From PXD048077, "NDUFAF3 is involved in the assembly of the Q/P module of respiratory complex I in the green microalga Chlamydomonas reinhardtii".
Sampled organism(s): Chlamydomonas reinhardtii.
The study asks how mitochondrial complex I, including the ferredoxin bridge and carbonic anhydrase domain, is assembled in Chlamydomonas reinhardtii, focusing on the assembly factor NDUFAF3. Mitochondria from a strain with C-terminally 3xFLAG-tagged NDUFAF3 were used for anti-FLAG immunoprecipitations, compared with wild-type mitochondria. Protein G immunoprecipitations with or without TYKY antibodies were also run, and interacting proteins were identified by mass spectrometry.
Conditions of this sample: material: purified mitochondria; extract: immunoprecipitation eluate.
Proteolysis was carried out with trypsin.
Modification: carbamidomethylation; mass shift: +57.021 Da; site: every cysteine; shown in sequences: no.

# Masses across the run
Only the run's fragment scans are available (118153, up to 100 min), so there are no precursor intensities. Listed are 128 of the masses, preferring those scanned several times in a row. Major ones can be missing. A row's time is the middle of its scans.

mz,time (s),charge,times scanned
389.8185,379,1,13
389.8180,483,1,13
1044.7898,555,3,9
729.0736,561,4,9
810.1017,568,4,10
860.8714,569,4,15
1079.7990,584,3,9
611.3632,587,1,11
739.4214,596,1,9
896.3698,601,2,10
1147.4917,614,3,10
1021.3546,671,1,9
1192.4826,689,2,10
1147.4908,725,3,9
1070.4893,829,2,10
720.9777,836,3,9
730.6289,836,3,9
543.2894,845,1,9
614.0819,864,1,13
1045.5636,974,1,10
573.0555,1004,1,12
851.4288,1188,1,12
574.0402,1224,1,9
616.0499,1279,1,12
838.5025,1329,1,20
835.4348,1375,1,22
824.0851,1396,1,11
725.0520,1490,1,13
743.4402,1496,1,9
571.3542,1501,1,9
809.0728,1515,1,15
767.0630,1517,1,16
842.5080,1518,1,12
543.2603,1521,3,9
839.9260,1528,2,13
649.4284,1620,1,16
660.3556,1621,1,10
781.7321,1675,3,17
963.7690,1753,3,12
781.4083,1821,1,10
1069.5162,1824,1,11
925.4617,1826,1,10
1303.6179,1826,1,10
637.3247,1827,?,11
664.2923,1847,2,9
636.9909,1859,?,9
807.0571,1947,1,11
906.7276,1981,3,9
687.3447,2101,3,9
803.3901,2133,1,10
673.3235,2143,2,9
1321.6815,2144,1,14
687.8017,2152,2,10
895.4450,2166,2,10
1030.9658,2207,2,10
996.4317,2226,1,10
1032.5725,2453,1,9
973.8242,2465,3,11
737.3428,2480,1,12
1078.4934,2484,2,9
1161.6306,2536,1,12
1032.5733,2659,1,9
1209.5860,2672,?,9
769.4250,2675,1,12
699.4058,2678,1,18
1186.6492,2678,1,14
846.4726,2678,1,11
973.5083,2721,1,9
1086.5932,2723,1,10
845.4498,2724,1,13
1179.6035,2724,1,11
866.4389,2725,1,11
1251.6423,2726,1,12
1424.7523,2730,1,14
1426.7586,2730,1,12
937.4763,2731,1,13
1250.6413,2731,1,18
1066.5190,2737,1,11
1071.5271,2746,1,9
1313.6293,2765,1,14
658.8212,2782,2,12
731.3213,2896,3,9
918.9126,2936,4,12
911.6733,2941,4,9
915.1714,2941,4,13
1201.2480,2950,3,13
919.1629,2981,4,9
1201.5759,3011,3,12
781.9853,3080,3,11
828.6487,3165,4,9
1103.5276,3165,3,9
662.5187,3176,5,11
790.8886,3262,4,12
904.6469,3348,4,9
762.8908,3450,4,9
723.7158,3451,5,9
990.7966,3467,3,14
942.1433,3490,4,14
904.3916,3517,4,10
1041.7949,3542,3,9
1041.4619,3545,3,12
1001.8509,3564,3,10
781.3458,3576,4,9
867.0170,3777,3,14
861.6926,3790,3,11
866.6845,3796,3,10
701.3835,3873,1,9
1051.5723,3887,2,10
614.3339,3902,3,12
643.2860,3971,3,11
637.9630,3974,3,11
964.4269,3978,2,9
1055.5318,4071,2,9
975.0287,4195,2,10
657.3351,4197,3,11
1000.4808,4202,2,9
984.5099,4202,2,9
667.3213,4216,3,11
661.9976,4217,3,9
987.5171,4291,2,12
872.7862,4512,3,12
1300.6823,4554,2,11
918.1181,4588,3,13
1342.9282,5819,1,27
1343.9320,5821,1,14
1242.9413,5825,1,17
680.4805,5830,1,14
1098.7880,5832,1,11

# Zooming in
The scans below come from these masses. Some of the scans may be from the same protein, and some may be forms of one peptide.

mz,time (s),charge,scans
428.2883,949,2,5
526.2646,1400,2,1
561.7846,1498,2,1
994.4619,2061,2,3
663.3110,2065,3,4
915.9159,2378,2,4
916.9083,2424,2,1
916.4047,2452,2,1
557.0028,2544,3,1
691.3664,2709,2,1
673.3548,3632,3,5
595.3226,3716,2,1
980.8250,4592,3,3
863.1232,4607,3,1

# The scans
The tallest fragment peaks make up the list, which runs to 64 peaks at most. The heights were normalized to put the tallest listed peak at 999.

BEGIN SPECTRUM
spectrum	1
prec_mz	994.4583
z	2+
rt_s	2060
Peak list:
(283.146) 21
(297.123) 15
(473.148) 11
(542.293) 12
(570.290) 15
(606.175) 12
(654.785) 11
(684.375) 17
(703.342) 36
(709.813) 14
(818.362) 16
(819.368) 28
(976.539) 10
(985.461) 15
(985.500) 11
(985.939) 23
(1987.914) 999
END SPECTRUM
Possible peptides:
1) GEQAALIWEGN[Deamidated]DENERR | about even, 45%
2) GEQAALIWEGNDEN[Deamidated]ERR | less likely, 5%
Same sequence; the site is what is uncertain.
Fragment assignments (first sequence):
703.342 y5
818.362 y6
709.813 y11^2
570.290 b6
297.123 b3-H2O
542.293 a6
985.461 prec-H2O^2
985.939 prec-NH3^2
1987.914 prec

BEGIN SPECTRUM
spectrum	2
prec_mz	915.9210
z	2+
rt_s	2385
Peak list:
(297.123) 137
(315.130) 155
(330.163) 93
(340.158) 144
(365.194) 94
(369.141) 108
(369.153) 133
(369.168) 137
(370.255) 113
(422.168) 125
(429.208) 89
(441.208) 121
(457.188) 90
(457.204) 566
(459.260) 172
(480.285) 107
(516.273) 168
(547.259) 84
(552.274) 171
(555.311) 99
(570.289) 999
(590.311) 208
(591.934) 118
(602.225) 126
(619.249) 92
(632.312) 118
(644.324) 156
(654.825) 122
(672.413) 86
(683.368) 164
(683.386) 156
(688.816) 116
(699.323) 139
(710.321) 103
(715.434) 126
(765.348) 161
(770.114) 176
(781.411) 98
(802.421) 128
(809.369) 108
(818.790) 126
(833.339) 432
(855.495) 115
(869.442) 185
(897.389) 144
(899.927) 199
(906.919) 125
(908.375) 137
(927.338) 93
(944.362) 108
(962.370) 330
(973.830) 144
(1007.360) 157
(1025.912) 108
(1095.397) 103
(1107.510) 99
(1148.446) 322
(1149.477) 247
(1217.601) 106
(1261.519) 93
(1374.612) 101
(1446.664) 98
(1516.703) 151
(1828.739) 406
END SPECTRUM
Possible peptides:
1) GEQAALIWEGNDENER | highly likely, 90%
Fragment assignments:
833.339 y7
962.370 y8
1148.446 y9
1374.612 y11
1516.703 y13
315.130 b3
457.204 b5
570.289 b6
683.368 b7
869.442 b8
944.362 y8-H2O
297.123 b3-H2O
369.141 b4-NH3
552.274 b6-H2O
429.208 a5
906.919 prec-H2O^2

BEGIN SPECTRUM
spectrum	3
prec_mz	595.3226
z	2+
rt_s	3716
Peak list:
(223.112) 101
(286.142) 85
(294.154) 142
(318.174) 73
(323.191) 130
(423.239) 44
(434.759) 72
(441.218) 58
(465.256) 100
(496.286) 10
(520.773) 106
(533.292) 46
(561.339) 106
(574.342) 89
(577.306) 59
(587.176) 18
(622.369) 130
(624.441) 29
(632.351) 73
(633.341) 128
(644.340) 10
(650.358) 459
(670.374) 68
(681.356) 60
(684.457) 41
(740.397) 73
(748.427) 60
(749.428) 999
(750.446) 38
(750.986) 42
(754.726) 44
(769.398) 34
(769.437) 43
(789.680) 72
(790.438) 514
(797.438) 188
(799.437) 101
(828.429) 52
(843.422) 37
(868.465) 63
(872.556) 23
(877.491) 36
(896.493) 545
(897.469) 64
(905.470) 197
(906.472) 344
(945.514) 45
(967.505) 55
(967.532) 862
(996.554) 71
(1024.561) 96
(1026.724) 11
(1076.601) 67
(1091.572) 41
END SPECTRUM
Possible peptides:
1) VGAVHSVVFAGF | more likely than not, 65%
Fragment assignments:
223.112 y2
441.218 y4
650.358 b7
749.428 b8
896.493 b9
967.532 b10
1024.561 b11
533.292 b6-H2O
632.351 b7-H2O
622.369 a7
996.554 a11

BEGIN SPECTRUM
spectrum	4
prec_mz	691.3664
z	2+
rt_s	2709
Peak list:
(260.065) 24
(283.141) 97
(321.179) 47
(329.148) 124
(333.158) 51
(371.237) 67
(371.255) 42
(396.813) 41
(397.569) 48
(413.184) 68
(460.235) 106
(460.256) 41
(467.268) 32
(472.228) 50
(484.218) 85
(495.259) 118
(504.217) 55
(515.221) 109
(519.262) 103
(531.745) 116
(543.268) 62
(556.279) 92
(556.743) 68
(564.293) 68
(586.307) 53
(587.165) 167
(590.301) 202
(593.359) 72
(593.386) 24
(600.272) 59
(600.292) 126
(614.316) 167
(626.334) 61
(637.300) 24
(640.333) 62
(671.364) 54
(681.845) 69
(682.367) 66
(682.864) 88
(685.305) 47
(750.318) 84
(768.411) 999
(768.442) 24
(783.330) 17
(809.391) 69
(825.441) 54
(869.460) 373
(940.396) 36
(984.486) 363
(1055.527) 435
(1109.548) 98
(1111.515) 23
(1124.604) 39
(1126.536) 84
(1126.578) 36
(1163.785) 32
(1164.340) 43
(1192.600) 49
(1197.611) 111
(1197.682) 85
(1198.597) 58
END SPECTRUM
Possible peptides:
1) ALAAADTPWNPVR | almost certain, 99%
Fragment assignments:
371.237 y3
671.364 y5
768.411 y6
869.460 y7
984.486 y8
1055.527 y9
1126.578 y10
1197.611 y11
614.316 b7
519.262 y9-H2O^2
1109.548 y10-NH3
590.301 y11-H2O^2
495.259 b6-H2O
682.367 prec-H2O^2
682.864 prec-NH3^2
329.148 internal-AAAD

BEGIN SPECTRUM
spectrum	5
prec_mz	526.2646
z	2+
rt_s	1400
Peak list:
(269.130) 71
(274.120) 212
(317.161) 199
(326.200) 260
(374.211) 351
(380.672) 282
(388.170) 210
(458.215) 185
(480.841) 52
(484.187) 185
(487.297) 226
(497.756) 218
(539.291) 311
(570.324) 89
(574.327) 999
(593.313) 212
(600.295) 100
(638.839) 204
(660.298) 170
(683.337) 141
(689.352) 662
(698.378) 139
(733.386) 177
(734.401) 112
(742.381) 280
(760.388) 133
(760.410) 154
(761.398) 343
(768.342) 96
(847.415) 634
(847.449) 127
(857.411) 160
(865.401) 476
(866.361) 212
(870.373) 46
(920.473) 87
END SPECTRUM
Possible peptides:
1) GFSADSLAQR | almost certain, 99%
Fragment assignments:
374.211 y3
487.297 y4
574.327 y5
689.352 y6
760.388 y7
847.415 y8
742.381 y7-H2O
274.120 b3-H2O
660.298 b7-H2O

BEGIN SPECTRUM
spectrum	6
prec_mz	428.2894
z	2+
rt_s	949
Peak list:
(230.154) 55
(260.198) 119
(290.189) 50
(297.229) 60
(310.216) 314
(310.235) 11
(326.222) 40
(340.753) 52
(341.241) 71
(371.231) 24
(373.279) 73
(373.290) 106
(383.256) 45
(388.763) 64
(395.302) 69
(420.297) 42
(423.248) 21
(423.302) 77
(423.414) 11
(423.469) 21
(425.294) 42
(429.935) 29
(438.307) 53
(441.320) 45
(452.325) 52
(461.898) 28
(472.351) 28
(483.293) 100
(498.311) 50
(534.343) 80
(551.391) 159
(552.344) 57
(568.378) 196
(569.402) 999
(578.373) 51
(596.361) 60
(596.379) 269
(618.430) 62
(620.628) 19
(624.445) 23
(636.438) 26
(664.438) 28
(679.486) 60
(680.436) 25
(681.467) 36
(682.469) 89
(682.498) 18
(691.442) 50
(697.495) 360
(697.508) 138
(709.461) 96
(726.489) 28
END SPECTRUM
Possible peptides:
1) GTKPVLLK | almost certain, 99%
Fragment assignments:
260.198 y2
373.279 y3
472.351 y4
569.402 y5
697.495 y6
483.293 b5
596.379 b6
709.461 b7
578.373 b6-H2O
691.442 b7-H2O
568.378 a6
681.467 a7
438.307 internal-KPVL

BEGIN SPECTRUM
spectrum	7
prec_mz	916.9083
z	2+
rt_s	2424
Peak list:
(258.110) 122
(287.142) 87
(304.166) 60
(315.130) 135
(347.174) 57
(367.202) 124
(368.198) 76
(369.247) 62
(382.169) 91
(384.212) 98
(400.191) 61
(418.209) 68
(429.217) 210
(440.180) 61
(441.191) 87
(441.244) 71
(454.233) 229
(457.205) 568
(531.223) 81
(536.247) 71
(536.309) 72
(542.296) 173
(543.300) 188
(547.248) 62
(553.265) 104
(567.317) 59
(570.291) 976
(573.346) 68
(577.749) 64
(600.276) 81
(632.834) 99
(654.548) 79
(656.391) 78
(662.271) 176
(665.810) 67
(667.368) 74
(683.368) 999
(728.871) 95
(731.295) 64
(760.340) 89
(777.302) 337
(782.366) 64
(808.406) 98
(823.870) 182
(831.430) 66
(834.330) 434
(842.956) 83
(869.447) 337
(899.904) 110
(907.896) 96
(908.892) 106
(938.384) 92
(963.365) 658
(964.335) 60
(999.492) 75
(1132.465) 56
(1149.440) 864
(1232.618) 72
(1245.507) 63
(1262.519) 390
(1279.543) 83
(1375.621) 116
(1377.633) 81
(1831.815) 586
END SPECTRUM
Possible peptides:
1) GEQAALIWEGN[Deamidated]DENER at M+1 | highly likely, 90%
Fragment assignments:
304.166 y2
418.209 y3
547.248 y4
662.271 y5
777.302 y6
834.330 y7
963.365 y8
1149.440 y9
1262.519 y10
1375.621 y11
315.130 b3
457.205 b5
570.291 b6
683.368 b7
869.447 b8
400.191 y3-H2O
1245.507 y10-NH3
440.180 b5-NH3
553.265 b6-NH3
542.296 a6
907.896 prec-NH3^2
1831.815 prec
258.110 internal-EQ
369.247 internal-AALI
429.217 internal-IWE
543.300 a6 isotope

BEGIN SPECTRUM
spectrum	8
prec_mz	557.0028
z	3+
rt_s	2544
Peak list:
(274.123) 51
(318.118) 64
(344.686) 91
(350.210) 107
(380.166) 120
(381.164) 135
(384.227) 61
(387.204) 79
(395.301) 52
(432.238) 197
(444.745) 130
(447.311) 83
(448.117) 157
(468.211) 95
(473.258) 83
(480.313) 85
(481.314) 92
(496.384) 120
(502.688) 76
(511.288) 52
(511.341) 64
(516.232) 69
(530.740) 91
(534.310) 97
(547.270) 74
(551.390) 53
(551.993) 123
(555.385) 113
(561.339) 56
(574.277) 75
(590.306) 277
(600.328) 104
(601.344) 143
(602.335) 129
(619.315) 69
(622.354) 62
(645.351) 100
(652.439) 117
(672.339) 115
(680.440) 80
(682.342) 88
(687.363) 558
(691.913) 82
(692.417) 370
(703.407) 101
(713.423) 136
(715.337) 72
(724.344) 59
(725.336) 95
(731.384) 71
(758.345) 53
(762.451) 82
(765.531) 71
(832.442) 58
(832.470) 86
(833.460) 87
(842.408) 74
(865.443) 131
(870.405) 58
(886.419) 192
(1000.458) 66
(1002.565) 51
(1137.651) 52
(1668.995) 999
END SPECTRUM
Possible peptides:
1) GTKPVLLKTIADDAVK | highly likely, 90%
Fragment assignments:
432.238 y4
547.270 y5
731.384 y7
832.442 y8
691.913 y13^2
384.227 b4
703.407 b14-H2O^2

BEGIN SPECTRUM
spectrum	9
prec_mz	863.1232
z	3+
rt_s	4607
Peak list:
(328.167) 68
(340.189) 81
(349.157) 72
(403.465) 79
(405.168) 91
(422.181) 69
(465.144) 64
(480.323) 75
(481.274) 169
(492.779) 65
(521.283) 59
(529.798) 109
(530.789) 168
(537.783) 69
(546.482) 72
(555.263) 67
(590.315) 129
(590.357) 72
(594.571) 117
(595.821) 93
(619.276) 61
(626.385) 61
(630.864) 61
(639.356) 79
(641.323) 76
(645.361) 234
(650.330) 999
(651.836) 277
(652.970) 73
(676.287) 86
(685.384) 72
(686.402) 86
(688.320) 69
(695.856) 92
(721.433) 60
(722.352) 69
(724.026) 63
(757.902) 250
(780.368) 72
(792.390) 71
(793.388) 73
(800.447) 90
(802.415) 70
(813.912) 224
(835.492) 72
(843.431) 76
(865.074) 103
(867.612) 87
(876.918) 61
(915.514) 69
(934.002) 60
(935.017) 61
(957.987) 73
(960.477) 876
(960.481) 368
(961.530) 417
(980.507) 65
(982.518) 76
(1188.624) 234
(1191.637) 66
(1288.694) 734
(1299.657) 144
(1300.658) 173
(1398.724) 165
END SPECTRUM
Possible peptides:
1) KGDAVTIYLPMVPELPAAMLACAR | highly likely, 90%
Fragment assignments:
590.315 y5
792.390 y7
960.477 y9
1299.657 y12
650.330 y12^2
1398.724 y13
813.912 y15^2
685.384 b7
961.530 b9
481.274 b9^2
529.798 b10^2
1288.694 b12
757.902 b14^2
934.002 b18^2
641.323 y12-H2O^2
521.283 b10-NH3^2
328.167 internal-PMV
340.189 internal-PEL
793.388 y7 isotope
1300.658 y12 isotope

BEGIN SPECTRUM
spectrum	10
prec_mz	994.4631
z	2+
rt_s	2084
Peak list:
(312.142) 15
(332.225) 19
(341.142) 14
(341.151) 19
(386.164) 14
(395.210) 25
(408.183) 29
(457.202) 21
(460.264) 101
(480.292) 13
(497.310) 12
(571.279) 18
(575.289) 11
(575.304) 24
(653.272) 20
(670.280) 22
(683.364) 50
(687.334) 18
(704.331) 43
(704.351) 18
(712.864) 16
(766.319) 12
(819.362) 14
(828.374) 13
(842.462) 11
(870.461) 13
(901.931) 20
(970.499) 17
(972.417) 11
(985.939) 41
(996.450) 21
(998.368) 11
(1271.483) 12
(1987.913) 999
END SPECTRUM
Possible peptides:
1) GEQAALIWEGNDEN[Deamidated]ERR | highly likely, 90%
Fragment assignments:
460.264 y3
575.289 y4
704.331 y5
819.362 y6
653.272 y10^2
386.164 b4
457.202 b5
683.364 b7
972.417 y8-H2O
985.939 prec-NH3^2
1987.913 prec

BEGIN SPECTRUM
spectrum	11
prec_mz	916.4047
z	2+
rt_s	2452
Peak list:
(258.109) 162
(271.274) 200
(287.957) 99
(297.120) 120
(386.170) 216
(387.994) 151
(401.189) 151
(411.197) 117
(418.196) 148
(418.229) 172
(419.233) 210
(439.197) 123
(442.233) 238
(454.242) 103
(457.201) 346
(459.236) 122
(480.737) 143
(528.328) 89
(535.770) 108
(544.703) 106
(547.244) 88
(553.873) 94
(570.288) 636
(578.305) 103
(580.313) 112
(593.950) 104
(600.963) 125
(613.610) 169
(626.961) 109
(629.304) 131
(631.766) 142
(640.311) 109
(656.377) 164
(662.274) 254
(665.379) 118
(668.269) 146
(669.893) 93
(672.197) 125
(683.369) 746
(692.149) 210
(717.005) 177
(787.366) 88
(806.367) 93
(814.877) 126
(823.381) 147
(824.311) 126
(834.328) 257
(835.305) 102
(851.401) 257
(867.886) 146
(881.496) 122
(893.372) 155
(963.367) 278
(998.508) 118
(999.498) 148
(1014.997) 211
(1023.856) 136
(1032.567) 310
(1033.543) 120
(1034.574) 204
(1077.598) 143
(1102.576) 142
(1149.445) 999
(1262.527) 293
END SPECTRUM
Compared with scan 2, the neutral mass is about 0.97 Da heavier. Recurring here: scan 2's b5, b6 and b7.
Possible peptides:
1) GEQAALIWEGN[Deamidated]DENER | almost certain, 98%
Fragment assignments:
547.244 y4
662.274 y5
834.328 y7
963.367 y8
1149.445 y9
1262.527 y10
631.766 y10^2
823.381 y14^2
386.170 b4
457.201 b5
570.288 b6
683.369 b7
998.508 b9
814.877 y14-NH3^2
297.120 b3-H2O
439.197 b5-H2O
258.109 internal-EQ

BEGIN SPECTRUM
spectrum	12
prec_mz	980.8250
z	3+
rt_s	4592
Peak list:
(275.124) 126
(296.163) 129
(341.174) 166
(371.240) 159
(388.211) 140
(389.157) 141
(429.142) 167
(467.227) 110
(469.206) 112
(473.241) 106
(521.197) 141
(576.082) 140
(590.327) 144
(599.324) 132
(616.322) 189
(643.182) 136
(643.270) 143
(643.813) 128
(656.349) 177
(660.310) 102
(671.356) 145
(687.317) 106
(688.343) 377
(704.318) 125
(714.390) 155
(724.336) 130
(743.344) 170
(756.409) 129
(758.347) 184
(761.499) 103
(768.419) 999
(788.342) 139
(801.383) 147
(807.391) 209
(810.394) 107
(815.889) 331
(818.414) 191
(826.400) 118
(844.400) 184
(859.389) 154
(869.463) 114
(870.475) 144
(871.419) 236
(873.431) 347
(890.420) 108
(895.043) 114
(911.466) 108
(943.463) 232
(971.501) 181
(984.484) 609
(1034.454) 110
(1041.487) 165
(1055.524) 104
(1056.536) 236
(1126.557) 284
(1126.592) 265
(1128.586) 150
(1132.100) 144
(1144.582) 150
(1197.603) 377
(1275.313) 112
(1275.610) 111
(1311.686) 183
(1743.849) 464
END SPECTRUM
Against scan 4, the neutral mass is about 1558.73 Da heavier. Shared peaks include that scan's y3, y5, y6, y7, y8, y9, y10 and y11.
Possible peptides:
1) AGQETSSVLCLEVANALAAADTPWNPVR | highly likely, 90%
Fragment assignments:
371.240 y3
671.356 y5
768.419 y6
869.463 y7
984.484 y8
1055.524 y9
1126.557 y10
1197.603 y11
873.431 b9
1275.610 b12
1743.849 b17
1132.100 y21-NH3^2
469.206 b5-H2O
643.270 b7-H2O

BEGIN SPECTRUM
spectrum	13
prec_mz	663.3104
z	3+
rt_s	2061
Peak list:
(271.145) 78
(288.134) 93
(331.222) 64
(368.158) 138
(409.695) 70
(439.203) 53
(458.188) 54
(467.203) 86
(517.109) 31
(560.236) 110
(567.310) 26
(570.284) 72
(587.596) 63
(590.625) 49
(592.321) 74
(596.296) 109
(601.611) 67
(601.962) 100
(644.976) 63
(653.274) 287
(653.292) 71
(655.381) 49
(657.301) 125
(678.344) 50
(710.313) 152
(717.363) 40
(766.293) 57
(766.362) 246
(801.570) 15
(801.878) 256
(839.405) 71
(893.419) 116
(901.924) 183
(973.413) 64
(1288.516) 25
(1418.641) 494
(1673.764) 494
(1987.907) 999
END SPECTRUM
Possible peptides:
1) GEQAALIWEGN[Deamidated]DENERR | more likely than not, 80%
2) GEQAALIWEGNDEN[Deamidated]ERR | less likely, 15%
Same sequence; the site is what is uncertain.
Fragment assignments (first sequence):
331.222 y2
409.695 y6^2
467.203 y7^2
560.236 y9^2
653.274 y10^2
1418.641 y11
766.362 y12^2
801.878 y13^2
1673.764 y14
570.284 b6
973.413 y8-NH3
1288.516 y10-NH3
368.158 b4-H2O
657.301 prec-H2O^3
1987.907 prec

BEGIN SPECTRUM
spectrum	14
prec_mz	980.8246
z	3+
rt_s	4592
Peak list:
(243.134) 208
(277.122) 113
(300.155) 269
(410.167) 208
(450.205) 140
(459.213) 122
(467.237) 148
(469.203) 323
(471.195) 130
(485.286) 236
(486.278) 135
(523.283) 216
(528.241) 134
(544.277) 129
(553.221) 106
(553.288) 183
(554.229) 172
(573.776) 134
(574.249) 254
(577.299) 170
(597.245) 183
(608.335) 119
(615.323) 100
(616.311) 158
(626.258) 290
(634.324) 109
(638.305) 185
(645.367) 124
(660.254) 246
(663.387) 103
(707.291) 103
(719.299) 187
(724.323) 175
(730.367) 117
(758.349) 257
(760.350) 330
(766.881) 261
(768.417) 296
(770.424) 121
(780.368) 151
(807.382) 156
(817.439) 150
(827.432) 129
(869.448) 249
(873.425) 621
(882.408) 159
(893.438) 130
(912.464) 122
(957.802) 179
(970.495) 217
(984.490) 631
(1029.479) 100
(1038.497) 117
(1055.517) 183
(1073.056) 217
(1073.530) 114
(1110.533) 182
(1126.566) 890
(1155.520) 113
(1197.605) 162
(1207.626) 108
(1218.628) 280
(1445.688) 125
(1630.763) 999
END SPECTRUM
The same precursor as scan 12 and at about the same time. Recurring here: that scan's b9, y6, y7, y8, y9, y10 and y11.
Possible peptides:
1) AGQETSSVLCLEVANALAAADTPWNPVR | highly likely, 90%
Fragment assignments:
485.286 y4
768.417 y6
869.448 y7
984.490 y8
1055.517 y9
1126.566 y10
1197.605 y11
574.249 b6
760.350 b8
873.425 b9
1445.688 b14
1630.763 b16
1038.497 y9-NH3
1218.628 y23-H2O^2
469.203 b5-H2O
243.134 internal-LE
300.155 internal-EVA
486.278 internal-VLCL

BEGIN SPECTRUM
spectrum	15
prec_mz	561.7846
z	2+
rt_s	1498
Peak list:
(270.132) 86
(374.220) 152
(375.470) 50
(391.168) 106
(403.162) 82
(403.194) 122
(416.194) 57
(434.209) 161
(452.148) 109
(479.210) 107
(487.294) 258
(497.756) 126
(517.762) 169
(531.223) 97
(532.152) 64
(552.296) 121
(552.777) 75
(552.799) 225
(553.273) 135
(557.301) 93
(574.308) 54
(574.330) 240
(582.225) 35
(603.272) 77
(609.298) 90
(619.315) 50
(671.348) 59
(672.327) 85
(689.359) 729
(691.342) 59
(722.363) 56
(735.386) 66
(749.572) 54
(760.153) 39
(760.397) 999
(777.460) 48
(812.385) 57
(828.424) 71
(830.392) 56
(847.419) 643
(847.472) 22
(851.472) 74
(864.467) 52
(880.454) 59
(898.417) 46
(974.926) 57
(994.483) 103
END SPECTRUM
Compared with scan 5, the neutral mass is about 71.04 Da heavier. The peaks in common include that scan's y3, y4, y5, y6, y7 and y8.
Possible peptides:
1) AGFSADSLAQR | almost certain, 99%
Fragment assignments:
374.220 y3
487.294 y4
574.330 y5
689.359 y6
760.397 y7
847.419 y8
994.483 y9
497.756 y9^2
434.209 b5
557.301 y5-NH3
671.348 y6-H2O
672.327 y6-NH3
830.392 y8-NH3
416.194 b5-H2O
531.223 b6-H2O
552.777 prec-H2O^2
553.273 prec-NH3^2

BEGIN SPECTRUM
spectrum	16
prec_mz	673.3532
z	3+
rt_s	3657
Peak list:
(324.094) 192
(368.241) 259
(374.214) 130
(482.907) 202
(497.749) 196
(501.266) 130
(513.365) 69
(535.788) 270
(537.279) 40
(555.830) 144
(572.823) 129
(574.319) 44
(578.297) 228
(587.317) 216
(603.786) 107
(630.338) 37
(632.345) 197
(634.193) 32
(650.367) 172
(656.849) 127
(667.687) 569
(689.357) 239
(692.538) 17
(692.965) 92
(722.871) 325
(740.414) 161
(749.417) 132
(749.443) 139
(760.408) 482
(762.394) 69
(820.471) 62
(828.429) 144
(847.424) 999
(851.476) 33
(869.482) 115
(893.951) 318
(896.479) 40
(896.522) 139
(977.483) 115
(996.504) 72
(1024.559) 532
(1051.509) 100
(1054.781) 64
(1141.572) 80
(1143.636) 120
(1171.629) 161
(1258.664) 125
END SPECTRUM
Relative to scan 15, the neutral mass is about 895.48 Da heavier. The peaks in common include scan 15's y3, y6, y7, y8 and y9^2.
Possible peptides:
1) VGAVHSVVFAGFSADSLAQR | highly likely, 90%
Fragment assignments:
374.214 y3
689.357 y6
760.408 y7
847.424 y8
497.749 y9^2
1051.509 y10
650.367 b7
749.443 b8
1024.559 b11
1171.629 b12
1258.664 b13
722.871 b15^2
977.483 y9-NH3
632.345 b7-H2O
1143.636 a12
667.687 prec-NH3^3

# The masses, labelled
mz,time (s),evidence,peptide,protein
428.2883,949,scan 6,GTKPVLLK,Acetyl-coenzyme A synthetase (A8JFR9)
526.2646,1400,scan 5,GFSADSLAQR,Acetyl-coenzyme A synthetase (A8JFR9)
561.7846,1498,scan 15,AGFSADSLAQR,Acetyl-coenzyme A synthetase (A8JFR9)
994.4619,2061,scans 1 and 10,GEQAALIWEGNDEN[Deamidated]ERR,Acetyl-coenzyme A synthetase (A8JFR9)
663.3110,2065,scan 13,GEQAALIWEGN[Deamidated]DENERR (site uncertain),Acetyl-coenzyme A synthetase (A8JFR9)
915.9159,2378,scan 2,GEQAALIWEGNDENER,Acetyl-coenzyme A synthetase (A8JFR9)
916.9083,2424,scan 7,GEQAALIWEGN[Deamidated]DENER at M+1,Acetyl-coenzyme A synthetase (A8JFR9)
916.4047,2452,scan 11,GEQAALIWEGN[Deamidated]DENER,Acetyl-coenzyme A synthetase (A8JFR9)
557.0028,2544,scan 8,GTKPVLLKTIADDAVK,Acetyl-coenzyme A synthetase (A8JFR9)
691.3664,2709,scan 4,ALAAADTPWNPVR,Acetyl-coenzyme A synthetase (A8JFR9)
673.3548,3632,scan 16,VGAVHSVVFAGFSADSLAQR,Acetyl-coenzyme A synthetase (A8JFR9)
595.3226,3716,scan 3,VGAVHSVVFAGF (uncertain),"Acetyl-coenzyme A synthetase (A8JFR9), if the peptide is right"
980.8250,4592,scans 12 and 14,AGQETSSVLCLEVANALAAADTPWNPVR,Acetyl-coenzyme A synthetase (A8JFR9)
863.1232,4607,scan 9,KGDAVTIYLPMVPELPAAMLACAR,Acetyl-coenzyme A synthetase (A8JFR9)

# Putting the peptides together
- Scans 2, 4, 5, 6, 7, 8, 9, 10, 11, 12, 13, 14, 15 and 16: 10 peptides of Acetyl-coenzyme A synthetase (CHLRE_07g353450v5, A8JFR9). These scans cover residues 101-117, 142-185, 203-218 and 223-250 of its 667 residues. Scans 1 and 3 may belong here too.